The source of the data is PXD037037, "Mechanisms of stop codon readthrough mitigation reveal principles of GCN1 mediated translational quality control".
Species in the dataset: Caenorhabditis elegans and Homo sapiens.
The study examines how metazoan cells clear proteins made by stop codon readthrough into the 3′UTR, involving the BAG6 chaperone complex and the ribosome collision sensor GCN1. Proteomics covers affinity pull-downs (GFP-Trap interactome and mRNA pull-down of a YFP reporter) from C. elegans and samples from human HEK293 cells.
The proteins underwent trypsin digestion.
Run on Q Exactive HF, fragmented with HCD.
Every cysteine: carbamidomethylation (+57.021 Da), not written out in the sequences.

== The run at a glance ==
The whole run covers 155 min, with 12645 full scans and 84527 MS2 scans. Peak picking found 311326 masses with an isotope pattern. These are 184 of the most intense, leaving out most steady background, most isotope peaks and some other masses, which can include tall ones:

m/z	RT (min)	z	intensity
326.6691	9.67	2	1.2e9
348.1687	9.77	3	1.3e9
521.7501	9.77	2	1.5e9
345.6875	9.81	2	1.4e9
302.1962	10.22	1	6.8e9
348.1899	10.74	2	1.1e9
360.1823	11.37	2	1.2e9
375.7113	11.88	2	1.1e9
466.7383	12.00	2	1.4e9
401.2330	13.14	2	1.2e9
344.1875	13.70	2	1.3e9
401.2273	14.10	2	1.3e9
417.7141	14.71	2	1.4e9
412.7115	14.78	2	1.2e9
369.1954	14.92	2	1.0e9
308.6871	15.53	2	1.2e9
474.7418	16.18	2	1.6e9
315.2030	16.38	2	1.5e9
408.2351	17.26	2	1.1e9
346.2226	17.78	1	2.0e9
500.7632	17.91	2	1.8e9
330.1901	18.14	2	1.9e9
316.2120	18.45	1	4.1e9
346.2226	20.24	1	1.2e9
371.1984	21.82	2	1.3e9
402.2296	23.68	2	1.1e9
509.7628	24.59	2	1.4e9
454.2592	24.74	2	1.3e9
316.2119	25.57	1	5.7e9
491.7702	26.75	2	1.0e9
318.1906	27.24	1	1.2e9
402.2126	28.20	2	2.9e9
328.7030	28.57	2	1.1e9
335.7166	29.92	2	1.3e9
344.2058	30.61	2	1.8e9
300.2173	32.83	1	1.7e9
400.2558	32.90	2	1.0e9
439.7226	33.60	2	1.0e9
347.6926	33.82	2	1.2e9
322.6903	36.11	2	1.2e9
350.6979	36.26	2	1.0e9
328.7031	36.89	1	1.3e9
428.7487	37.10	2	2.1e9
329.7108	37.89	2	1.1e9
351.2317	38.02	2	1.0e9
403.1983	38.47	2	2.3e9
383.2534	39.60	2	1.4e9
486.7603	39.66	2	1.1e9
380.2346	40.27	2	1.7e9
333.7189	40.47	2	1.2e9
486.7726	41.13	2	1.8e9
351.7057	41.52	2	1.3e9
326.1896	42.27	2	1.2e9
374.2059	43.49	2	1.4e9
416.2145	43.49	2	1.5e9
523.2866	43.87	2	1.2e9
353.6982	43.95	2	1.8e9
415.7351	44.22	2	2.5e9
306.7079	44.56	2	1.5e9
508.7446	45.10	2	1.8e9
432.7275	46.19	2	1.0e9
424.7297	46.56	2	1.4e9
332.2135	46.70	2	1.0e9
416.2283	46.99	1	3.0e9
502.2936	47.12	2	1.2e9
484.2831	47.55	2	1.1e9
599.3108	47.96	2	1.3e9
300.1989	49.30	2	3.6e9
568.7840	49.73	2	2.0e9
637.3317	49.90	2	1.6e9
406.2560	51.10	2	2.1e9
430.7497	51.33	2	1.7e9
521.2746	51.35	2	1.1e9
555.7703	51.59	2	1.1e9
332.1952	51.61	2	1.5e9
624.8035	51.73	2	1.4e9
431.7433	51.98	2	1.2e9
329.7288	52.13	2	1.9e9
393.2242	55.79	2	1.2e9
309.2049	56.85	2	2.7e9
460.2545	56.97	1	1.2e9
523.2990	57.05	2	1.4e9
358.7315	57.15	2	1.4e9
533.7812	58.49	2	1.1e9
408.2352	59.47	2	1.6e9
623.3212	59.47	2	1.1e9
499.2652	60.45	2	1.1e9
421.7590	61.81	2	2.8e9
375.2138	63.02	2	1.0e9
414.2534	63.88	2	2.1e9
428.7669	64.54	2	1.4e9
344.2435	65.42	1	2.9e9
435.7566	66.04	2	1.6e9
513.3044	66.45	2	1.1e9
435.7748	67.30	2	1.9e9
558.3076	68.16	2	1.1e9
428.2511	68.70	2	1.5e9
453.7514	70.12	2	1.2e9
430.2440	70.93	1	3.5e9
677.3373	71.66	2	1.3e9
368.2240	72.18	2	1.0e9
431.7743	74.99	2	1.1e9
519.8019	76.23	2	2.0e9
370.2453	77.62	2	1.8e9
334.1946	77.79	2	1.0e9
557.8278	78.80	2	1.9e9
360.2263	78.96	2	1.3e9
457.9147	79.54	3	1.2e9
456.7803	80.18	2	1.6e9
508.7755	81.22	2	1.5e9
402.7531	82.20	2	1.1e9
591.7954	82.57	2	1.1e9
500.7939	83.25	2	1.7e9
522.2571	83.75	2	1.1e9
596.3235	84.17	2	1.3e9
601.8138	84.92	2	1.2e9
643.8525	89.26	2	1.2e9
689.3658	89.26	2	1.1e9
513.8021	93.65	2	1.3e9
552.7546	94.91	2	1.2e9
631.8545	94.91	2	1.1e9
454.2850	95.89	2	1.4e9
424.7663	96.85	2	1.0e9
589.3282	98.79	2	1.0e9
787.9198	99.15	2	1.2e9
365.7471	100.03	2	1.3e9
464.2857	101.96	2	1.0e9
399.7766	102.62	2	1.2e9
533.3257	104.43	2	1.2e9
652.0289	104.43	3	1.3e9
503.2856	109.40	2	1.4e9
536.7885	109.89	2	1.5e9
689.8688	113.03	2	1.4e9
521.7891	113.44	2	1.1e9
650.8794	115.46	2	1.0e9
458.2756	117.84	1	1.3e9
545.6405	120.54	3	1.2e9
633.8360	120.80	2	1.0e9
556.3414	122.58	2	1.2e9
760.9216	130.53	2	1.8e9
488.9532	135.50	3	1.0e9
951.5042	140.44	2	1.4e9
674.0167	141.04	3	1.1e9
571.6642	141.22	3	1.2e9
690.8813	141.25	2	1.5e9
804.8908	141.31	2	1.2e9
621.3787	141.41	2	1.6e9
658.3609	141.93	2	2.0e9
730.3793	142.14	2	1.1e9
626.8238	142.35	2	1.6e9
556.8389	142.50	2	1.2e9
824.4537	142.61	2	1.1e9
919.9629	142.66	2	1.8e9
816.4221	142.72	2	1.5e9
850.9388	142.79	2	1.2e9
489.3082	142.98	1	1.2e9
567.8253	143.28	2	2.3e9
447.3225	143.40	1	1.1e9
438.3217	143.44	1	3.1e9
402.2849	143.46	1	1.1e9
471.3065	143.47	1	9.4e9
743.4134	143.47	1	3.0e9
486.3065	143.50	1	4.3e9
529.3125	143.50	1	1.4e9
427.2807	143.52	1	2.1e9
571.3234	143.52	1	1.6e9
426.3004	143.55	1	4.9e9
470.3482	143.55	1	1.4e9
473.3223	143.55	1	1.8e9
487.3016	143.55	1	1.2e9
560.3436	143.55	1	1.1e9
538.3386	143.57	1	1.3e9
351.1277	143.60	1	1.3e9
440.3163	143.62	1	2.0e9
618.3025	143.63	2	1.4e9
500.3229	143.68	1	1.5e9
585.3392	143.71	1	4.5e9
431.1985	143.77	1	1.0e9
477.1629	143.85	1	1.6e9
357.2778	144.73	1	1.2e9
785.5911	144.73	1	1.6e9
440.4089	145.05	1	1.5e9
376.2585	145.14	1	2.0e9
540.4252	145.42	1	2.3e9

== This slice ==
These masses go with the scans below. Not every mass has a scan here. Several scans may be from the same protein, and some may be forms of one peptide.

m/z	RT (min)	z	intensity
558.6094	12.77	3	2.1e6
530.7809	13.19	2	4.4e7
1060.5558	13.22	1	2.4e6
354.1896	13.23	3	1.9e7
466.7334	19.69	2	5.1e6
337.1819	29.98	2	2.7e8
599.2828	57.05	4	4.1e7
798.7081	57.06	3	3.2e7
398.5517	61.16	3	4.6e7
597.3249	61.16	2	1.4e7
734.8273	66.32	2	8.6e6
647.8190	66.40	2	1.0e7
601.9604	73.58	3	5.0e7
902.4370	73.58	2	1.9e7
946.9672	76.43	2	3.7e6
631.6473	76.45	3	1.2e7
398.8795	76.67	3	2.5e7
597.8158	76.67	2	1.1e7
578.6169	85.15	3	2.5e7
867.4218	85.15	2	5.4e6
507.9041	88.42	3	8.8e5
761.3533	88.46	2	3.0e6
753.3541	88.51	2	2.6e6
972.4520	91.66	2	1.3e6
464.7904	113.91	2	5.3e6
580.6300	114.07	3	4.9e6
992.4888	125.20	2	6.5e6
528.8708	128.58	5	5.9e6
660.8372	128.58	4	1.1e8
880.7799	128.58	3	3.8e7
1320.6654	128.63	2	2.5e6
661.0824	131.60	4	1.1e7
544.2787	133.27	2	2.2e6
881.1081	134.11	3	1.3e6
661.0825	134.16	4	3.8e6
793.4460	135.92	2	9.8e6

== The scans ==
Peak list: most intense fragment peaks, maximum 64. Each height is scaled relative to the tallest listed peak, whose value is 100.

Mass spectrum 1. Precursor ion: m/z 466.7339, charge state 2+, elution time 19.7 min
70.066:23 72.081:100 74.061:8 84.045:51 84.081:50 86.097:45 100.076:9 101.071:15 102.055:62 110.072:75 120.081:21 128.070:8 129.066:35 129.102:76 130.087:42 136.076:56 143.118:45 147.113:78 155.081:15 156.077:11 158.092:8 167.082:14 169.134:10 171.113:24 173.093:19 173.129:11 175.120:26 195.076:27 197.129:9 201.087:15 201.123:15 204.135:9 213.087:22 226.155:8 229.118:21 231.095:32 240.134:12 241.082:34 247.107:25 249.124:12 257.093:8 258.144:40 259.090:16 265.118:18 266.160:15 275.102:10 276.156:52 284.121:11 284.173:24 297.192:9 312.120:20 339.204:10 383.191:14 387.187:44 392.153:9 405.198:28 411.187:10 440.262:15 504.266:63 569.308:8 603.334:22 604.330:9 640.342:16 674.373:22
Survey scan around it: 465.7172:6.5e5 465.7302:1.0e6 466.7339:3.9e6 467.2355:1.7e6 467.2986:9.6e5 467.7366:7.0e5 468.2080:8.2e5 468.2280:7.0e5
Matched peaks:
immonium V	72.081
y1	147.113
y1-H2O	129.102
y4	504.266
a1	102.055
y2	276.156
immonium E-H2O	84.045
immonium K-NH3	84.081
y3-H2O	387.187
y1-NH3	130.087
y2-H2O	258.144
b2-H2O	241.082
a2	231.095
y3	405.198
y6	674.373
y5	603.334
b3-H2O	312.120
b2	259.090
b4-H2O	411.187
Proposed peptide: EEAVVEEK
ID confidence: 0.99
Protein: 32 kDa GBP (lec-2, Q20684)

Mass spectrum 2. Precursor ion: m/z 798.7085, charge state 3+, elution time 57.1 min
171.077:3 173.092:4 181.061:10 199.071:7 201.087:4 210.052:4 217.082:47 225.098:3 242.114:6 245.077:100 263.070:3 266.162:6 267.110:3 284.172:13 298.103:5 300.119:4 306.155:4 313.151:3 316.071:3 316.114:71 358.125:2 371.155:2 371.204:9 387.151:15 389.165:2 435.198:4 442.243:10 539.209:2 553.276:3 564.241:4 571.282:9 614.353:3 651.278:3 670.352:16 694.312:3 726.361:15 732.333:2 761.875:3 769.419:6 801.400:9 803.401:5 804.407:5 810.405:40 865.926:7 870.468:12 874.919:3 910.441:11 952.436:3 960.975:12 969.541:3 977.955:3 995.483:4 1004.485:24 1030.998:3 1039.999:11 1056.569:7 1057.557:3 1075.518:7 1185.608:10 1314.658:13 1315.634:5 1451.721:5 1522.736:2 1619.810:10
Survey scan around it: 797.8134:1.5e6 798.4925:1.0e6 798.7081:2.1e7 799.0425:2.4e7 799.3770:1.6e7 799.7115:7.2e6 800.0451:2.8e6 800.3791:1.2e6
Matched peaks:
b2	245.077
b3	316.114
a2	217.082
y15++	810.405
y19++	1004.485
y6	670.352
y13++	726.361
b4	387.151
y12	1314.658
y2	284.172
y8	870.468
y18++	960.975
y20++	1039.999
y17++	910.441
y4	442.243
y15	1619.810
y11	1185.608
y5	571.282
y15-H2O++	801.400
y3	371.204
y10	1056.569
y16-H2O++	865.926
y21++	1075.518
y7	769.419
y2-H2O	266.162
y13	1451.721
b3-H2O	298.103
int EA	201.087
y19-H2O++	995.483
int EPAH	435.198
int PAH	306.155
int PAHEE	564.241
int TA	173.092
int PAHEES	651.278
int SH	225.098
y16++	874.919
y20-H2O++	1030.998
y14++	761.875
y5-H2O	553.276
y9	969.541
int HE	267.110
int STAE	389.165
y14	1522.736
Proposed peptide: DEAASTAEPAHEESVTVVEASHK
ID confidence: 0.99
Protein: 32 kDa GBP (lec-2, Q20684)

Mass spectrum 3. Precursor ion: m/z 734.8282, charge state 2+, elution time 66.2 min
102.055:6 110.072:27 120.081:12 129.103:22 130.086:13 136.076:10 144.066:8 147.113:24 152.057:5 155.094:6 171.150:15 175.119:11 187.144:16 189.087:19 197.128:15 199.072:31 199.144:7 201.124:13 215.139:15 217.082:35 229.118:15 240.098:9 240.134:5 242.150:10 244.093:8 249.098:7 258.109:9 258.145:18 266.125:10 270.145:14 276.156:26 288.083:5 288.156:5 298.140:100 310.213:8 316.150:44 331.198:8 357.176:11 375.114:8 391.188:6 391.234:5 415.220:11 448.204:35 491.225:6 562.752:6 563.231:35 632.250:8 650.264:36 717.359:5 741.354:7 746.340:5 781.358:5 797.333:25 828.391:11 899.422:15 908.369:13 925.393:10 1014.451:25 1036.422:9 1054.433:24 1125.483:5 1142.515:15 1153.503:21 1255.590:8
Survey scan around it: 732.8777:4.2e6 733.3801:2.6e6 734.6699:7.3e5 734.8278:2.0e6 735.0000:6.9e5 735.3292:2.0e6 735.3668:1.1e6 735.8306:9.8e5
Matched peaks:
b3-H2O	298.140
b3	316.150
y6	650.264
b2	217.082
y5	563.231
y4	448.204
b2-H2O	199.072
y2	276.156
y7	797.333
y1	147.113
y9	1054.433
y1-H2O	129.103
y10	1153.503
a2	189.087
y2-H2O	258.145
int VE	229.118
int VV-CO	171.150
int TV	201.124
y8-NH3	908.369
y1-NH3	130.086
immonium F	120.081
int VEQ	357.176
b4	415.220
y8	925.393
y9-H2O	1036.422
int EQ-H2O	240.098
int EQ	258.109
y6-H2O	632.250
int SN[Deamidated]GD	375.114
int VV	199.144
immonium E	102.055
a3	288.156
int N[Deamidated]GD	288.083
Proposed peptide: DTVVEQFSN[Deamidated]GDEK
ID confidence: 0.99
Protein: 32 kDa GBP (lec-2, Q20684)

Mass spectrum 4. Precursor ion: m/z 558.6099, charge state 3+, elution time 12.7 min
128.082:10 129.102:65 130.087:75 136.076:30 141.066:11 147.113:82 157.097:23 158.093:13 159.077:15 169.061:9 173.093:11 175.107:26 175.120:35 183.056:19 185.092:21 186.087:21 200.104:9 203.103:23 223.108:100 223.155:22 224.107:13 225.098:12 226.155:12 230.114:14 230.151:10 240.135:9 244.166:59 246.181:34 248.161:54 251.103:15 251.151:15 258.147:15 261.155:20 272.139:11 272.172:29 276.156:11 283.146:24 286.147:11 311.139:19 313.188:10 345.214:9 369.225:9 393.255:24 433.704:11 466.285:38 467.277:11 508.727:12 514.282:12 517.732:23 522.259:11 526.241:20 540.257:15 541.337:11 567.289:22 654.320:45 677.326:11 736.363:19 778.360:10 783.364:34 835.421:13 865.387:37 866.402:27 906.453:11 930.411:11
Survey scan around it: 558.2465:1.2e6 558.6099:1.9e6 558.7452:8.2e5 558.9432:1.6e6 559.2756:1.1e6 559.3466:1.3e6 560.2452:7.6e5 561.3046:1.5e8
Matched peaks:
y1	147.113
y1-NH3	130.087
y1-H2O	129.102
y2	244.166
a2	175.107
b2	203.103
b2-H2O	185.092
y15++	736.363
int SAA	230.114
y9	835.421
y2-H2O	226.155
y10	906.453
y11++	522.259
y14-NH3++	677.326
a3	276.156
y3	345.214
Proposed peptide: TTTQQAHASSSSAATPK
ID confidence: 0.90
Protein: Putative actin-binding protein UNC-115 (unc-115, O77133)

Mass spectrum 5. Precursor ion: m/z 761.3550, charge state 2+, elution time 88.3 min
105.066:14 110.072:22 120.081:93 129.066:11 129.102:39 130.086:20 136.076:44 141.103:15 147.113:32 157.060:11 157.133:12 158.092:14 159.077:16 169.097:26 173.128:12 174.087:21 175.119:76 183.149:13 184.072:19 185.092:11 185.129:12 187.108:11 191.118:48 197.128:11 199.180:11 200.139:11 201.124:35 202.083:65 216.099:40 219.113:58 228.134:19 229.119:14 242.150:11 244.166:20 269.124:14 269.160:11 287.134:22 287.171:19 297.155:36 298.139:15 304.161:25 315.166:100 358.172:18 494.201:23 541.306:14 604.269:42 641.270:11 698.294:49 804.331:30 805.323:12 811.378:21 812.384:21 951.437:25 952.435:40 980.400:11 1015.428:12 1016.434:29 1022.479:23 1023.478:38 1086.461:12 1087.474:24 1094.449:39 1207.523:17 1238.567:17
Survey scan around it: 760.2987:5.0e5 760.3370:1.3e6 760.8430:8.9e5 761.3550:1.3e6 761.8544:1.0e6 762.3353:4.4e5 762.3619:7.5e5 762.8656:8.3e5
Matched peaks:
b3	315.166
y1	175.119
b2	202.083
y5	604.269
y9	1094.449
b3-H2O	297.155
y6-H2O	804.331
y2	304.161
y2-NH3	287.134
a2	174.087
a3	287.171
b2-H2O	184.072
y10	1207.523
b3-NH3	298.139
y1-NH3	158.092
y8	980.400
Proposed peptide: NSLINSAW[Dioxidation]GNEER
ID confidence: 0.90
Protein: 32 kDa GBP (lec-2, Q20684)

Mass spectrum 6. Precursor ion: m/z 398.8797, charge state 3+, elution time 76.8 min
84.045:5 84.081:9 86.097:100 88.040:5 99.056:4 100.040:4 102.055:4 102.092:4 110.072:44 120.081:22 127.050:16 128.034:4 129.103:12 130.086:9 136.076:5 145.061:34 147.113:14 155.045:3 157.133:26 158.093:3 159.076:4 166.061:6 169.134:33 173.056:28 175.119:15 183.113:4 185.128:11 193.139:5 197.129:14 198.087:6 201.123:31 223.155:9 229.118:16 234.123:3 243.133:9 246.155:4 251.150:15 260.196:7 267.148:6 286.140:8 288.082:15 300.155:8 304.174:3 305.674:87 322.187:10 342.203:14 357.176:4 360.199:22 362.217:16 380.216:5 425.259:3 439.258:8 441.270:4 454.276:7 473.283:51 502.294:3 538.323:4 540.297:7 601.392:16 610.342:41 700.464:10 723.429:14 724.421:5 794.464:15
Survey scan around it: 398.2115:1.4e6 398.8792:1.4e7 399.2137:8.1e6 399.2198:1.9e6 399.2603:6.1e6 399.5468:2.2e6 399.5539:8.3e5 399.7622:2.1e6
Matched peaks:
immonium L/I	86.097
y5++	305.674
y4	473.283
immonium H	110.072
y5	610.342
a2	145.061
int DI-CO	201.123
b2	173.056
int IA-CO	157.133
y3	360.199
y6++	362.217
int DI	229.118
int LH	251.150
y1	175.119
b3	288.082
y7	794.464
y6	723.429
int IA	185.128
int ALH	322.187
int LH-CO	223.155
int GDI	286.140
int DIA	300.155
y10++	540.297
y8++	454.276
a1	88.040
int GDIA	357.176
y2	246.155
b2-H2O	155.045
y1-NH3	158.093
Proposed peptide: N[Deamidated]GDIALHLNAR
ID confidence: 0.99
Protein: 32 kDa GBP (lec-2, Q20684)

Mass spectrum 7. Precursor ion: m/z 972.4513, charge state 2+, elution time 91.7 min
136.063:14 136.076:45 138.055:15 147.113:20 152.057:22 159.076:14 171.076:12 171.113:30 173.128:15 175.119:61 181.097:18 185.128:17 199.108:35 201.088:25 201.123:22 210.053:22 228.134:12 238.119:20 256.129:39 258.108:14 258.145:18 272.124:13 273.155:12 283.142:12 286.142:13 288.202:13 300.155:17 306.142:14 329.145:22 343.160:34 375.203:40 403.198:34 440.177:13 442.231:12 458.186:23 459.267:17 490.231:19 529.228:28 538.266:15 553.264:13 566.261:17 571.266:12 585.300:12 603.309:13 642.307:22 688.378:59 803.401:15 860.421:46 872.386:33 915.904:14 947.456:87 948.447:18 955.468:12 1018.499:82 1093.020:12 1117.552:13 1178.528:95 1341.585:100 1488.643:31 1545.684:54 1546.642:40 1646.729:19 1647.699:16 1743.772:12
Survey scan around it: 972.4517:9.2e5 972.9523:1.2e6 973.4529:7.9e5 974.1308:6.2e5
Matched peaks:
y12	1341.585
y11	1178.528
y9	947.456
y10	1018.499
y1	175.119
y6	688.378
y14	1545.684
y8	860.421
immonium Y	136.076
int PTG	256.129
int PT	199.108
int PTGF	403.198
int SPTG	343.160
y16++	872.386
y13	1488.643
int PT-CO	171.113
b2	201.123
int PTG-H2O	238.119
y15	1646.729
int PT-H2O	181.097
int PTGFY	566.261
y4	459.267
y7	803.401
a2	173.128
int TGF	306.142
int TG	159.076
y17++	915.904
b6	603.309
y2	288.202
int SPT	286.142
y16	1743.772
b6-H2O	585.300
int NI	228.134
Proposed peptide: ISPTGFYCASGDTQGNIR
ID confidence: 0.99
Protein: Anaphase-promoting complex subunit 4-like WD40 domain-containing protein (aipl-1, O17939)

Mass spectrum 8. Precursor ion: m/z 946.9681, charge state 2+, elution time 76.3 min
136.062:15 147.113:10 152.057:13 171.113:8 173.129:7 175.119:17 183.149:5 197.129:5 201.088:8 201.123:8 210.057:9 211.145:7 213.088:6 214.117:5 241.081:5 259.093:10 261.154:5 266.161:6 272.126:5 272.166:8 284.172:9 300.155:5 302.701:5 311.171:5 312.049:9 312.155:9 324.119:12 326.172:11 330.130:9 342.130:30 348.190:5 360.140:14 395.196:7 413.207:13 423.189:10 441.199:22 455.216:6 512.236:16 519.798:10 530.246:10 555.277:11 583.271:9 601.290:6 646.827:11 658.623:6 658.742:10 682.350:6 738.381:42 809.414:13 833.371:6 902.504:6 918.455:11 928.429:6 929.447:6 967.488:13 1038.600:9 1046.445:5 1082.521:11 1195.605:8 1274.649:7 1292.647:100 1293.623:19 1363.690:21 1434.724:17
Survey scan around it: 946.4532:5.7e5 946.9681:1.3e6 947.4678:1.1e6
Matched peaks:
y12	1292.647
y6	738.381
b3-H2O	342.130
b4-H2O	441.199
y13	1363.690
y14	1434.724
b5-H2O	512.236
b3	360.140
y9	967.488
int PLDS	413.207
y7	809.414
y12++	646.827
y10	1082.521
int PLDSAA	555.277
int PLD	326.172
y1	147.113
b2	259.093
b5	530.246
b6-H2O	583.271
y2	284.172
int TV	201.123
int VA	171.113
y11	1195.605
int TV-CO	173.129
int PL	211.145
y12-H2O	1274.649
int PVEE	455.216
b6	601.290
y2-H2O	266.161
y13++	682.350
int PV	197.129
int PL-CO	183.149
b2-H2O	241.081
Proposed peptide: EETVAAPLDSAAPVEEHK
ID confidence: 0.99
Protein: 32 kDa GBP (lec-2, Q20684)

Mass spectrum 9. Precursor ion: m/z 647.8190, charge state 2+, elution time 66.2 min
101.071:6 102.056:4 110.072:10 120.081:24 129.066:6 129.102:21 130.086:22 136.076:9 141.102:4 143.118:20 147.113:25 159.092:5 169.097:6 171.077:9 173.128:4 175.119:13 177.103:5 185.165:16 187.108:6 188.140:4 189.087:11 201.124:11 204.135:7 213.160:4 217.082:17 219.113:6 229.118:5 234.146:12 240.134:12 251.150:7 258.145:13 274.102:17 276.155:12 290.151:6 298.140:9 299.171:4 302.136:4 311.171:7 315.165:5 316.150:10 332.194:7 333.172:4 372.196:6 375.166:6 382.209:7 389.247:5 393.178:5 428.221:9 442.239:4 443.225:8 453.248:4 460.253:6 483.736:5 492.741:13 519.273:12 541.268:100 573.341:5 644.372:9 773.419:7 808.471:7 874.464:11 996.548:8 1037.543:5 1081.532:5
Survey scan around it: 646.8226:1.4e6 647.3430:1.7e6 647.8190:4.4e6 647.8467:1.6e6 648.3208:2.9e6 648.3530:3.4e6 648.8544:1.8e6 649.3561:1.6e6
Matched peaks:
y1	147.113
immonium F	120.081
y1-NH3	130.086
y1-H2O	129.102
b3	274.102
b2	217.082
y8	874.464
a2	189.087
y6	644.372
y4-NH3	443.225
y2	204.135
y3	332.194
y7	773.419
y4	460.253
immonium Q	101.071
y2-NH3	187.108
y3-NH3	315.165
y5	573.341
immonium E	102.056
y4-H2O	442.239
int TEA	302.136
Proposed peptide: TDGFTEAIQQGK
ID confidence: 0.99
Protein: Heterogeneous nuclear ribonucleoprotein K homolog (hrpk-1, P91277)

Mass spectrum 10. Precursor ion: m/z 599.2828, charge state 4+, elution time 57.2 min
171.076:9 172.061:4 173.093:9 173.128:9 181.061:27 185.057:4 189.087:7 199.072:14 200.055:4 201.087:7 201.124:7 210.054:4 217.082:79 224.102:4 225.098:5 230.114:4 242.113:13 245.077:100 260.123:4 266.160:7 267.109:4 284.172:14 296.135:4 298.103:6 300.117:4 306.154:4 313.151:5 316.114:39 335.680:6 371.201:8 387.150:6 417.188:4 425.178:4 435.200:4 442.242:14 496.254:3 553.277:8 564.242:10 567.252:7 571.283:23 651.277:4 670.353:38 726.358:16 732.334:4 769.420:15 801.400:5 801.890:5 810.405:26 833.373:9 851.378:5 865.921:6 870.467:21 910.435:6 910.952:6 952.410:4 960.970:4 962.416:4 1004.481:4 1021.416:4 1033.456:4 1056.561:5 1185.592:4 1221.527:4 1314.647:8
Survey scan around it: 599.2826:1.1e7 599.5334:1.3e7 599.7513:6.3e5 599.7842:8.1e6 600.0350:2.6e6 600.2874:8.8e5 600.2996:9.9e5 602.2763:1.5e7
The same neutral mass as scan 2, at another charge and at about the same time. Shared peaks include that scan's y8, y10, y12, y13++, y15++, y17++, y18++ and y19++.
Matched peaks:
b2	245.077
a2	217.082
b3	316.114
y6	670.353
y15++	810.405
y5	571.283
y8	870.467
y13++	726.358
y7	769.420
y4	442.242
y2	284.172
int AST-H2O	242.113
int PAHEE	564.242
int ST-H2O	171.076
int TA	173.093
int VT-CO	173.128
y5-H2O	553.277
y12	1314.647
y3	371.201
y2-H2O	266.160
int VT	201.124
int EA	201.087
int ST	189.087
b4	387.150
b3-H2O	298.103
y16-H2O++	865.921
y17++	910.435
y6++	335.680
y10	1056.561
y15-H2O++	801.400
y15-NH3++	801.890
int SH	225.098
y19++	1004.481
int PAHEES	651.277
int EASH	425.178
int PAH	306.154
int HE	267.109
y18++	960.970
int EPAH	435.200
int AAS	230.114
int ASH	296.135
int AST	260.123
Proposed peptide: DEAASTAEPAHEESVTVVEASHK
ID confidence: 0.99
Protein: 32 kDa GBP (lec-2, Q20684)

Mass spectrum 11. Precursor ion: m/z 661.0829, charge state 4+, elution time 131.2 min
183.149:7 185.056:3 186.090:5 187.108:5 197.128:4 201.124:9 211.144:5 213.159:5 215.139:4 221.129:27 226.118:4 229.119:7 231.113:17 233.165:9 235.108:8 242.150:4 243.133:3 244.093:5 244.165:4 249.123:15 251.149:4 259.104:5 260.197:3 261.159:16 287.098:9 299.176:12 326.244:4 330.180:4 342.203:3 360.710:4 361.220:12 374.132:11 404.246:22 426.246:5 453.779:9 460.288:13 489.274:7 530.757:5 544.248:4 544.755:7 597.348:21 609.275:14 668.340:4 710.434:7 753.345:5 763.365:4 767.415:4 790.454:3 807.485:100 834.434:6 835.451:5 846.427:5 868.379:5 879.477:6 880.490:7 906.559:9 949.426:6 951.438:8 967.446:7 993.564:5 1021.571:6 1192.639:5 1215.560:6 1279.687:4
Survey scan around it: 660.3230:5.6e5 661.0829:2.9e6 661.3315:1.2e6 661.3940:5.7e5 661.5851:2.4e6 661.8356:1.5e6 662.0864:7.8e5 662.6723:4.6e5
Matched peaks:
y7	807.485
a2	221.129
y7++	404.246
y5	597.348
b2-H2O	231.113
b2	249.123
y4	460.288
y3	361.220
y5++	299.176
int SGND	374.132
int TV	201.124
int GND	287.098
y8	906.559
y8++	453.779
int FS	235.108
y6	710.434
int PL-CO	183.149
int N[Deamidated]L	229.119
b11	1215.560
y9	1021.571
b16++	868.379
int PL	211.144
int VS	187.108
int SGN	259.104
y11	1192.639
b3-H2O	330.180
int VP	197.128
int LH	251.149
y12	1279.687
y7-NH3	790.454
Proposed peptide: FTVN[Deamidated]LHTNTADFSGNDVPLHVSVR
ID confidence: 0.45
Alternative assignments: FTVNLHTN[Deamidated]TADFSGNDVPLHVSVR [0.40]
Protein: 32 kDa GBP (lec-2, Q20684)

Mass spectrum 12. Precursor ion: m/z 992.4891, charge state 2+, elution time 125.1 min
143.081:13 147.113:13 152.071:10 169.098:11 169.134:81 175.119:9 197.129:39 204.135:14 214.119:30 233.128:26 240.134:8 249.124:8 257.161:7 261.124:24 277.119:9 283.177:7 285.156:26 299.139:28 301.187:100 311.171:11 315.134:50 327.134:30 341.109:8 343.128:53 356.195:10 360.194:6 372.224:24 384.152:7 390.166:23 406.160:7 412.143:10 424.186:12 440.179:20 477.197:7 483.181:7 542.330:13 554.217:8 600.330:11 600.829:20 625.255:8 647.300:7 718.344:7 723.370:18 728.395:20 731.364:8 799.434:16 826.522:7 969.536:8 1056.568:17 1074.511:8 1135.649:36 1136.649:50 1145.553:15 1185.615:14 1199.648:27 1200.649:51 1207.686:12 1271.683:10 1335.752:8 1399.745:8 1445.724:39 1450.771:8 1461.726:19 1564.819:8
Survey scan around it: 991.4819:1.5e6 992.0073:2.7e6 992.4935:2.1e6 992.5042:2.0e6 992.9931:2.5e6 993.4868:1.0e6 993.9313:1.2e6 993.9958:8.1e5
Matched peaks:
y3	301.187
y15	1445.724
b2	327.134
a2	299.139
y4	372.224
int PYE	390.166
b3	440.179
y8	728.395
y15++	723.370
y12	1056.568
y9	799.434
y13	1185.615
y2	204.135
y1	147.113
y6	542.330
y11	969.536
y3-H2O	283.177
int PYESGL	647.300
int PYES	477.197
int VPY	360.194
Proposed peptide: YYP[Oxidation]VPYESGLAGEGLAPGK
ID confidence: 0.55
Alternative assignments: YYPVP[Oxidation]YESGLAGEGLAPGK [0.15]
Protein: 32 kDa GBP (lec-2, Q20684), if the peptide is right

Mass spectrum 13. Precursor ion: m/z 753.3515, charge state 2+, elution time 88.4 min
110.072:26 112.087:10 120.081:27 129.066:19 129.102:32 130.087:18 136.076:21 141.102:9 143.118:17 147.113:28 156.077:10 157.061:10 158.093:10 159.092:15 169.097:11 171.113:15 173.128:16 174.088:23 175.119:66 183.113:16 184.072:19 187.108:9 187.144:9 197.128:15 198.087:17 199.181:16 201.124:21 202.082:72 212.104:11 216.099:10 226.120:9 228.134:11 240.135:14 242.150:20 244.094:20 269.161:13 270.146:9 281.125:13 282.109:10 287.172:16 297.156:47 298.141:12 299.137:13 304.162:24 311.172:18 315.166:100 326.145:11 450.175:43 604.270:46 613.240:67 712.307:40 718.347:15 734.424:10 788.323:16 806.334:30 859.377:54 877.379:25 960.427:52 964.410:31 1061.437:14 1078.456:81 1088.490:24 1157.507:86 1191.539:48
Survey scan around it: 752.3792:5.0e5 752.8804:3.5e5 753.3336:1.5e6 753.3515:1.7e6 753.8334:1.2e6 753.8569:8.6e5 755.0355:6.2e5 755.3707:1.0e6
Relative to scan 5, the neutral mass is about 16.01 Da lighter. Recurring here: scan 5's b2, b3, y1, y2 and y5. Moved by the same mass: that scan's y8 to 964.410, y9 to 1078.456, y10 to 1191.539.
Matched peaks:
b3	315.166
y9	1078.456
b2	202.082
y1	175.119
y7-H2O	859.377
y10	1191.539
b3-H2O	297.156
y5	604.270
y8	964.410
y7	877.379
y2	304.162
a2	174.088
int SL	201.124
int NE	244.094
b2-H2O	184.072
a3	287.172
int SL-CO	173.128
int SL-H2O	183.113
immonium W	159.092
y9-NH3	1061.437
b3-NH3	298.141
int IN	228.134
int NE-CO	216.099
immonium R-NH3	112.087
y1-NH3	158.093
Proposed peptide: NSLINSAW[Oxidation]GNEER
ID confidence: 0.75
Protein: 32 kDa GBP (lec-2, Q20684), if the peptide is right

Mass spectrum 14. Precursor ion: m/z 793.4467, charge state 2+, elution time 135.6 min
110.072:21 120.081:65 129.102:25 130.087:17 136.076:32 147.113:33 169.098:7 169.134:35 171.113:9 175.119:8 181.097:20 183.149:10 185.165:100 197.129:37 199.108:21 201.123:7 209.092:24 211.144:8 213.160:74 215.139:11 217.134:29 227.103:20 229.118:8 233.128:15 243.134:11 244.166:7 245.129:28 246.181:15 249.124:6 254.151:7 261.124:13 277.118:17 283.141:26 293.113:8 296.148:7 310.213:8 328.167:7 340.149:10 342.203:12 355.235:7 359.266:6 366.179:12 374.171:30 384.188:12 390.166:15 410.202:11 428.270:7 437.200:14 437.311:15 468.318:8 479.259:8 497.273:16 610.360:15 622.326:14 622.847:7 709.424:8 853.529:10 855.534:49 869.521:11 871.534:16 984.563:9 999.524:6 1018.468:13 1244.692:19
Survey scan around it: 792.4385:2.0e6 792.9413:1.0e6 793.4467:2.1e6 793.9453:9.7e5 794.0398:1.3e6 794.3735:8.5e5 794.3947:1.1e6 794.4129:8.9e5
Matched peaks: nothing assigned
Proposed peptide: no reliable match

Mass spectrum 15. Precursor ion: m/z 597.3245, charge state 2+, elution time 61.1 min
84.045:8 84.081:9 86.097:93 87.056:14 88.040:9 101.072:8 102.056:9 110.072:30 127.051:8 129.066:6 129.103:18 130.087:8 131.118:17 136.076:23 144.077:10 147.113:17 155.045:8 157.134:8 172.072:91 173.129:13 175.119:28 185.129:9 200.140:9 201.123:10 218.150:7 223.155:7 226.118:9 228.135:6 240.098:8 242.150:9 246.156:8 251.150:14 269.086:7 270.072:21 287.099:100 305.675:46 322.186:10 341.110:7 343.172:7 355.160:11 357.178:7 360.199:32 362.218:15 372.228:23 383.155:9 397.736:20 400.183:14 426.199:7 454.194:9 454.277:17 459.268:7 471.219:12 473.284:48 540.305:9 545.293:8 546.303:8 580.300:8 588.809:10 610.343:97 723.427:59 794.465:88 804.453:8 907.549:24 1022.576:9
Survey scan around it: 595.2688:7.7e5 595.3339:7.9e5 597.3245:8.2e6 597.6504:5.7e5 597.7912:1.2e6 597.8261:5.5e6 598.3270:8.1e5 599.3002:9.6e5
Against scan 6, the neutral mass is about 0.98 Da lighter. Recurring here: scan 6's y4, y5, y5++, y6, y6++, y7, y8++ and y10++. Shifted by that mass: that scan's b2 to 172.072, b3 to 287.099.
Matched peaks:
b3	287.099
y5	610.343
immonium L/I	86.097
b2	172.072
y7	794.465
y6	723.427
y4	473.284
y5++	305.675
y3	360.199
immonium H	110.072
y1	175.119
y8	907.549
b3-NH3	270.072
y7++	397.736
y8++	454.277
y6++	362.218
int LH	251.150
b4	400.183
a1	87.056
b5	471.219
int ALH	322.186
a2	144.077
prec-NH3++	588.809
b4-NH3	383.155
int LN-CO	200.140
int IA	185.129
immonium D	88.040
b5-NH3	454.194
y9	1022.576
y10++	540.305
b2-NH3	155.045
int IA-CO	157.134
y2	246.156
y3-NH3	343.172
int LH-CO	223.155
b3-H2O	269.086
int GDIA	357.178
int LN	228.135
Proposed peptide: NGDIALHLNAR
ID confidence: 0.99
Protein: 32 kDa GBP (lec-2, Q20684)

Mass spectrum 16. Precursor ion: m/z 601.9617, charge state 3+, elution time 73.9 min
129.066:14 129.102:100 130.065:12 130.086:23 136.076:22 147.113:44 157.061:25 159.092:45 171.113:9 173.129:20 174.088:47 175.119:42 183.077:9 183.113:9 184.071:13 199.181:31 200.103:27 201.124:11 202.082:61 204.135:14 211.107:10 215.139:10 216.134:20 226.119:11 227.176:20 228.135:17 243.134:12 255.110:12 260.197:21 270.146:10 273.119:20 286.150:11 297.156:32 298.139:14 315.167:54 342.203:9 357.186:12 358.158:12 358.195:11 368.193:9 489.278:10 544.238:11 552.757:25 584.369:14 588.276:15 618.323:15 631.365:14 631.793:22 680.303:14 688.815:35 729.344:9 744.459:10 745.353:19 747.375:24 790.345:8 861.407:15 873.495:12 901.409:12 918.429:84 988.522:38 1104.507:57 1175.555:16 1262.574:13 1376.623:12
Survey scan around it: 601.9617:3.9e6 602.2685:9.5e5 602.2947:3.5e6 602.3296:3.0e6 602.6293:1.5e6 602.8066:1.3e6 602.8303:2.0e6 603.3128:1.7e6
Against scan 5, this peptide measures about 282.17 Da heavier. The peaks in common include scan 5's b2 and b3. Moved by the same mass: that scan's y8 to 1262.574 (y11 here), y9 to 1376.623 (y12 here).
Matched peaks:
y1-H2O	129.102
y8	918.429
b2	202.082
y9	1104.507
b3	315.167
a2	174.088
immonium W	159.092
y1	147.113
y12++	688.815
b3-H2O	297.156
int LI-CO	199.181
y9++	552.757
y1-NH3	130.086
y11++	631.793
int LI	227.176
int NSA	273.119
int SL-CO	173.129
y13++	745.353
int IN	228.135
y10	1175.555
y5	618.323
y10++	588.276
y7	861.407
y2	204.135
b3-NH3	298.139
y12-NH3++	680.303
b2-H2O	184.071
y11	1262.574
y8-NH3	901.409
y12	1376.623
int NSA-H2O	255.110
y9-NH3++	544.238
int ER	286.150
int SL	201.124
y4	489.278
int SL-H2O	183.113
Proposed peptide: NSLINSAWGNEEREGK
ID confidence: 0.99
Protein: 32 kDa GBP (lec-2, Q20684)

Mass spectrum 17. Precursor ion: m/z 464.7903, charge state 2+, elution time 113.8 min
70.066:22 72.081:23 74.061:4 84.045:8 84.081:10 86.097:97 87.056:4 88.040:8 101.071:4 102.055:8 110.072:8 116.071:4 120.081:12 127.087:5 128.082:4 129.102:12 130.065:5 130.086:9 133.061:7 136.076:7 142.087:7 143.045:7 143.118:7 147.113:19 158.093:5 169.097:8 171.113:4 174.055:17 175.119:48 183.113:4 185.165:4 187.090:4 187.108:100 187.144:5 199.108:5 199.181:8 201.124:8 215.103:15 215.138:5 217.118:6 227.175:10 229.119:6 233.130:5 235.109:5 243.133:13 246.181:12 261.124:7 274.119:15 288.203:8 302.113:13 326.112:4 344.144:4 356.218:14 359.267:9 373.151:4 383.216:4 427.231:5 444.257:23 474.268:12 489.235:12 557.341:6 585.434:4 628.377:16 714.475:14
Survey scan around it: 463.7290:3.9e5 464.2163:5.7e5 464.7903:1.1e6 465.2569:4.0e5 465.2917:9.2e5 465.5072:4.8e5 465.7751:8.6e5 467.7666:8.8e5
Matched peaks:
a2	187.108
immonium L/I	86.097
immonium V	72.081
y1	147.113
b2	215.103
int ELI	356.218
y6	714.475
int EL	243.133
y2	246.181
y1-H2O	129.102
immonium K-NH3	84.081
int LI	227.175
y1-NH3	130.086
y3	359.267
int VE-CO	201.124
a1	88.040
immonium E	102.055
int LI-CO	199.181
immonium E-H2O	84.045
int VE	229.119
int EL-CO	215.138
b3	344.144
y5	585.434
Proposed peptide: DVELIIVK
ID confidence: 0.95
Protein: GPI inositol-deacylase (pgap-1, Q22561)

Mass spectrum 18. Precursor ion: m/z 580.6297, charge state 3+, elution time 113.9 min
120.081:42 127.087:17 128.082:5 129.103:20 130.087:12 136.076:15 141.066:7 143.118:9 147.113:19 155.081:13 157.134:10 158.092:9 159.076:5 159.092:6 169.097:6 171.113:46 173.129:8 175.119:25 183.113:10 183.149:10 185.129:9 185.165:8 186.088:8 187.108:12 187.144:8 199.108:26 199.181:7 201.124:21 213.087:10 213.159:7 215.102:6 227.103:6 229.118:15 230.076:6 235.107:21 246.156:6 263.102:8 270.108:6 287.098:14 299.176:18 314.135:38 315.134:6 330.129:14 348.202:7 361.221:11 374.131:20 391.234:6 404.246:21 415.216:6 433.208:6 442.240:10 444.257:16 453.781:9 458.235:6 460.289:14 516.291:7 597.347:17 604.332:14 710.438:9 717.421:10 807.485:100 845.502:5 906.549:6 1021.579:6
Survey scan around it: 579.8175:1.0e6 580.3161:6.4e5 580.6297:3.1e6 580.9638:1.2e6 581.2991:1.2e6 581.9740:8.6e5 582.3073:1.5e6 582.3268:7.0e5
Matched peaks:
y7	807.485
a2	171.113
immonium F	120.081
b3	314.135
b2	199.108
y1	175.119
int FS	235.107
y7++	404.246
int SGND	374.131
y5++	299.176
y5	597.347
y4	460.289
int GND	287.098
int VS	187.108
y3	361.221
y1-NH3	158.092
y6	710.438
y8++	453.781
int DF	263.102
int PLH	348.202
int VS-H2O	169.097
y9	1021.579
int ND	230.076
int DV	215.102
y8	906.549
Proposed peptide: [Delta:H(2)C(2)]-TADFSGNDVPLHVSVR
ID confidence: 0.90
Protein: 32 kDa GBP (lec-2, Q20684)

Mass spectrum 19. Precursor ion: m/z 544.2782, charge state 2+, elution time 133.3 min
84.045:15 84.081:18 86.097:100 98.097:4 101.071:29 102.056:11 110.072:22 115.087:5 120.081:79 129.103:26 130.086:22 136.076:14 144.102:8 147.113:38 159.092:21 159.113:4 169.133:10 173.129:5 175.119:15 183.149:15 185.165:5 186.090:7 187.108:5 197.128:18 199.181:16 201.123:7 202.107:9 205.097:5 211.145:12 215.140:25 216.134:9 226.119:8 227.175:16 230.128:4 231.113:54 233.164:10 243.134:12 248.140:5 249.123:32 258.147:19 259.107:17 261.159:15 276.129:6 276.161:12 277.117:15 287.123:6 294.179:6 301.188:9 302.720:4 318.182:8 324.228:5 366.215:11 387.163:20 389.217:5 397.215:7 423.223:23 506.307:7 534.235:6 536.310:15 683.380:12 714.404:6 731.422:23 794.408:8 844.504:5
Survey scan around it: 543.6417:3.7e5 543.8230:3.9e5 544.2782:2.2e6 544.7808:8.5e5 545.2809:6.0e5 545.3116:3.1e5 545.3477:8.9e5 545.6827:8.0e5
Matched peaks:
immonium L/I	86.097
immonium F	120.081
y1	147.113
a2	249.123
immonium Q	101.071
y1-H2O	129.103
y3	423.223
y1-NH3	130.086
b3-H2O	387.163
y2-H2O	258.147
immonium K-NH3	84.081
b2-H2O	259.107
int FL	261.159
b2	277.117
y4	536.310
immonium E-H2O	84.045
y5	683.380
a1	102.056
int FL-CO	233.164
y6-NH3	794.408
y6-H2O++	397.215
b4-H2O	534.235
int QFL	389.217
Proposed peptide: EFQFLFEK
ID confidence: 0.90

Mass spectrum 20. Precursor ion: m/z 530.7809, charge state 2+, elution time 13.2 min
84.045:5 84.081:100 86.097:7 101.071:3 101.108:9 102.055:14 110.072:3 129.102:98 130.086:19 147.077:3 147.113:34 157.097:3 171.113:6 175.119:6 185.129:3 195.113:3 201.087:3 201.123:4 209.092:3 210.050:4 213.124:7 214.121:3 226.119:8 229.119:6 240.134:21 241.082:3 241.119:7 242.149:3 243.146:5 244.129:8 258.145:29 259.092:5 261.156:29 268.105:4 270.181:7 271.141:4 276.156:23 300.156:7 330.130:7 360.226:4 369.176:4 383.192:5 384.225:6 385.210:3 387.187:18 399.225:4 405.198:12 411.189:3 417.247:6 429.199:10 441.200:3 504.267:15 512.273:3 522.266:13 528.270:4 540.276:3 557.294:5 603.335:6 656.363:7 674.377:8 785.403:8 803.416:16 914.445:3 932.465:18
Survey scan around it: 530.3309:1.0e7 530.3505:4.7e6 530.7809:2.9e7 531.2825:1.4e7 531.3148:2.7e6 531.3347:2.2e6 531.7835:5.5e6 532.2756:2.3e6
Against scan 1, this peptide measures about 128.09 Da heavier. Shared peaks include scan 1's y1, y2, y3, y4, y5 and y6. Moved by the same mass: that scan's b2 to 387.187 (b3 here).
Matched peaks:
immonium K-NH3	84.081
y1-H2O	129.102
y1	147.113
b2	258.145
y2	276.156
b2-H2O	240.134
y1-NH3	130.086
y8	932.465
b3	387.187
y7	803.416
y4	504.267
immonium E	102.055
prec-NH3++	522.266
y3	405.198
int EEAV	429.199
a1	101.108
y6	674.377
b7	785.403
int AVV	270.181
int EAV	300.156
b2-NH3	241.119
int EEA	330.130
b6	656.363
y5	603.335
immonium E-H2O	84.045
b5	557.294
b3-H2O	369.176
int EAVV	399.225
b4-NH3	441.200
b8	914.445
Proposed peptide: KEEAVVEEK
ID confidence: 0.99
Protein: 32 kDa GBP (lec-2, Q20684)

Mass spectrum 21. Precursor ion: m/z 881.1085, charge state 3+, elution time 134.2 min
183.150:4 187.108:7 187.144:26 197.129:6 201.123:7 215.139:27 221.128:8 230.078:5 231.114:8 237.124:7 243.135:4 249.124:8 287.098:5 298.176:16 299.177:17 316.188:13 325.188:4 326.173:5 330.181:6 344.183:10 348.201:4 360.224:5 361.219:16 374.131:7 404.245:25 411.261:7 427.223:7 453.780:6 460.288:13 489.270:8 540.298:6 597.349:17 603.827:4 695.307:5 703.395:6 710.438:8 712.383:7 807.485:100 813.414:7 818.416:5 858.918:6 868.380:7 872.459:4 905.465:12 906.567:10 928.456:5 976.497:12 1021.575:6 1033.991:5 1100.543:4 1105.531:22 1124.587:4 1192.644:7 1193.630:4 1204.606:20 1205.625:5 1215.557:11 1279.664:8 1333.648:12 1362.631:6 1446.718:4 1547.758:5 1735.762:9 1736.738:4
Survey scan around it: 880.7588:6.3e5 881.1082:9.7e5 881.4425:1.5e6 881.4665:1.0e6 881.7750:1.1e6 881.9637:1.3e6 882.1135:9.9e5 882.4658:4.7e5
Against scan 18, this peptide measures about 901.44 Da heavier. Shared peaks include that scan's y5, y5++, y6, y7, y7++, y8, y8++ and y9. Moved by the same mass: scan 18's b2 to 1100.543 (b10 here), b3 to 1215.557 (b11 here).
Matched peaks:
y7	807.485
y7++	404.245
y5	597.349
y5++	299.177
y3	361.219
y4	460.288
b11	1215.557
y8	906.567
b16	1735.762
y12	1279.664
b2-H2O	231.114
a2	221.128
y6	710.438
b2	249.124
y11	1192.644
b16++	868.380
int SGND	374.131
b6	712.383
int TV	201.123
int VS	187.108
b7	813.414
b3-H2O	330.181
b12	1362.631
y9	1021.575
int VP	197.129
y8++	453.780
y19++	1033.991
int ND	230.078
int GND	287.098
b8	928.456
b10	1100.543
int PLH	348.201
Proposed peptide: FTVNLHTN[Deamidated]TADFSGNDVPLHVSVR
ID confidence: 0.95
Protein: 32 kDa GBP (lec-2, Q20684)

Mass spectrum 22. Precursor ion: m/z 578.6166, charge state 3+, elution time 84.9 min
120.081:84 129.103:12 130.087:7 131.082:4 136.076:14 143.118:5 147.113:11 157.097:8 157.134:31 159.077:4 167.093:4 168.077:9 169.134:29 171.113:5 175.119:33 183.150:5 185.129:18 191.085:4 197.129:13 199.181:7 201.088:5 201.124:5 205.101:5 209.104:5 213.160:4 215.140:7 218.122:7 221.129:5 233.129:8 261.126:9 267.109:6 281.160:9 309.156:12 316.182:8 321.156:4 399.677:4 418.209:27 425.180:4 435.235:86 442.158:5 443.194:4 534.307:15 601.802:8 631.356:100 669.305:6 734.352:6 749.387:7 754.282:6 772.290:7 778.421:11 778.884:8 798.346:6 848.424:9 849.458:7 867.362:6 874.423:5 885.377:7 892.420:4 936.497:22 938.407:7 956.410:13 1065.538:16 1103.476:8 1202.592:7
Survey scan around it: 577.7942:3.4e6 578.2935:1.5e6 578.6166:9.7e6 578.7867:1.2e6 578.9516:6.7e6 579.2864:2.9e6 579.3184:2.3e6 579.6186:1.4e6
Matched peaks:
y5	631.356
y3	435.235
immonium F	120.081
y1	175.119
a2	157.134
int PV-CO	169.134
y3-NH3	418.209
y8	936.497
b2	185.129
y9	1065.538
y4	534.307
immonium Y	136.076
int PV	197.129
b9	956.410
y6	778.421
y10++	601.802
b10	1103.476
y5++	316.182
y7	849.458
b9-H2O	938.407
y3++	218.122
b8	885.377
y10	1202.592
b7	798.346
b6	669.305
b7-CH4SO	734.352
int HE	267.109
b8-H2O	867.362
int AH	209.104
int AE	201.088
int SA-CO	131.082
b9-CH4SO	892.420
b8++	443.194
int SA	159.077
b7++	399.677
y2-NH3	321.156
int AHES	425.180
Proposed peptide: LAEM[Oxidation]AHESAFPVPYR
ID confidence: 0.99
Protein: 32 kDa GBP (lec-2, Q20684)

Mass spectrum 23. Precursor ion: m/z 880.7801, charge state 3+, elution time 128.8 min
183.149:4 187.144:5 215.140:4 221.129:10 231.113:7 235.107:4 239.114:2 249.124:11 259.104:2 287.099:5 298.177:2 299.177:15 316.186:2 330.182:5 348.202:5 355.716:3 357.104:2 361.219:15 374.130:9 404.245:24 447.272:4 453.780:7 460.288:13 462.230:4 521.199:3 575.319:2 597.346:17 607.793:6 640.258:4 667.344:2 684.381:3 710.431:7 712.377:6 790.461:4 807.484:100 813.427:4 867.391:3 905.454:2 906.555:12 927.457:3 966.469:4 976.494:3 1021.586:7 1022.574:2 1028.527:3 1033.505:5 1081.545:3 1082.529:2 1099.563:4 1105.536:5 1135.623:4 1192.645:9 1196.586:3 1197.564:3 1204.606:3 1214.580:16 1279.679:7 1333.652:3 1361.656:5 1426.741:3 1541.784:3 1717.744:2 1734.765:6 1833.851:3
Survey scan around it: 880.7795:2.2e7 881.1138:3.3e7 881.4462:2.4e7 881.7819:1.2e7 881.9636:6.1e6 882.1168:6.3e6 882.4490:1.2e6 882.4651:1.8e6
Against scan 21, this peptide measures about 0.99 Da lighter. Recurring here: scan 21's y6, y7, y7++, y8, y8++, y9, y11 and y12. Moved by the same mass: scan 21's b8 to 927.457, b10 to 1099.563, b11 to 1214.580, b12 to 1361.656, b16 to 1734.765.
Matched peaks:
y7	807.484
y7++	404.245
y5	597.346
b11	1214.580
y5++	299.177
y3	361.219
y4	460.288
y8	906.555
b2	249.124
a2	221.129
y11	1192.645
int SGND	374.130
y9	1021.586
y8++	453.780
y6	710.431
b2-H2O	231.113
y12	1279.679
b16	1734.765
b11++	607.793
b6	712.377
b12	1361.656
int GND	287.099
b3-H2O	330.182
y19++	1033.505
int PLH	348.202
y10	1135.623
y7-NH3	790.461
int FS	235.107
b7	813.427
b10	1099.563
b4	462.230
int VPLH	447.272
y14	1541.784
b11-NH3	1197.564
b10-H2O	1081.545
y6++	355.716
b17	1833.851
a6	684.381
y13	1426.741
b8	927.457
b9	1028.527
b5	575.319
y17-H2O++	905.454
b16-NH3	1717.744
b10-NH3	1082.529
int HT	239.114
int SGN	259.104
Proposed peptide: FTVNLHTNTADFSGNDVPLHVSVR
ID confidence: 0.99
Protein: 32 kDa GBP (lec-2, Q20684)
Apparently also in the isolation window: TITLEVEASDTIENVK, charge 2, m/z 881.46; its peaks: b2 215.140, b3 316.186, y9 976.494, y10 1105.536, y11 1204.606, y12 1333.652

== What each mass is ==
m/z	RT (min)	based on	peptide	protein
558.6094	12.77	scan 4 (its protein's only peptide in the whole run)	TTTQQAHASSSSAATPK	unc-115 (rests on one peptide)
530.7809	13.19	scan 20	KEEAVVEEK	lec-2
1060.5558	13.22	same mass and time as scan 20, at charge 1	KEEAVVEEK	lec-2
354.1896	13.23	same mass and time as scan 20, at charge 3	KEEAVVEEK	lec-2
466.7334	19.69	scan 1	EEAVVEEK	lec-2
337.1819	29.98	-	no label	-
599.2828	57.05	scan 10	DEAASTAEPAHEESVTVVEASHK	lec-2
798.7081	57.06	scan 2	DEAASTAEPAHEESVTVVEASHK	lec-2
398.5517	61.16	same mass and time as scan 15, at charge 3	NGDIALHLNAR	lec-2
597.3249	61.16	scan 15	NGDIALHLNAR	lec-2
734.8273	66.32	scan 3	DTVVEQFSN[Deamidated]GDEK	lec-2
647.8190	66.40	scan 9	TDGFTEAIQQGK	hrpk-1
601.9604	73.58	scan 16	NSLINSAWGNEEREGK	lec-2
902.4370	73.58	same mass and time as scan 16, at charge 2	NSLINSAWGNEEREGK	lec-2
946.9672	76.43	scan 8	EETVAAPLDSAAPVEEHK	lec-2
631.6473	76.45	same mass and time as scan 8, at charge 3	EETVAAPLDSAAPVEEHK	lec-2
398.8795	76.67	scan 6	N[Deamidated]GDIALHLNAR	lec-2
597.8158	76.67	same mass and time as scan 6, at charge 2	N[Deamidated]GDIALHLNAR	lec-2
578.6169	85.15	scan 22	LAEM[Oxidation]AHESAFPVPYR	lec-2
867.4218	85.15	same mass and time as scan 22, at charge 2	LAEM[Oxidation]AHESAFPVPYR	lec-2
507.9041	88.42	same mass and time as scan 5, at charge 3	NSLINSAW[Dioxidation]GNEER	lec-2
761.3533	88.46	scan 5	NSLINSAW[Dioxidation]GNEER	lec-2
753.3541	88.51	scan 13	NSLINSAW[Oxidation]GNEER (uncertain)	lec-2, if the peptide is right
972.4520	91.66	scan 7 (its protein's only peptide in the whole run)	ISPTGFYCASGDTQGNIR	aipl-1 (rests on one peptide)
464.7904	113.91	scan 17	DVELIIVK	pgap-1
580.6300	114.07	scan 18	[Delta:H(2)C(2)]-TADFSGNDVPLHVSVR	lec-2
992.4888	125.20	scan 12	YYP[Oxidation]VPYESGLAGEGLAPGK (uncertain)	lec-2, if the peptide is right
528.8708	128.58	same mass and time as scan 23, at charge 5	FTVNLHTNTADFSGNDVPLHVSVR	lec-2
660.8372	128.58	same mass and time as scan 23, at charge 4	FTVNLHTNTADFSGNDVPLHVSVR	lec-2
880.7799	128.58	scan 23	FTVNLHTNTADFSGNDVPLHVSVR	lec-2
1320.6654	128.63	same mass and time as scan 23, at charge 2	FTVNLHTNTADFSGNDVPLHVSVR	lec-2
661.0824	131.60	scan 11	FTVN[Deamidated]LHTNTADFSGNDVPLHVSVR (site uncertain)	lec-2
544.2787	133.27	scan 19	EFQFLFEK	-
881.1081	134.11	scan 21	FTVNLHTN[Deamidated]TADFSGNDVPLHVSVR	lec-2
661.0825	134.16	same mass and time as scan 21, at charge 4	FTVNLHTN[Deamidated]TADFSGNDVPLHVSVR	lec-2
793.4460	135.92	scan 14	no label	-

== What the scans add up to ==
- Scans 1, 2, 3, 5, 6, 8, 10, 11, 15, 16, 18, 20, 21, 22 and 23: 11 peptides of 32 kDa GBP (lec-2, Q20684). These scans cover residues 73-94, 150-167, 771-793, 965-979, 1005-1028, 1153-1163 and 1172-1187 of its 1245 residues. Scans 12 and 13 may belong here too.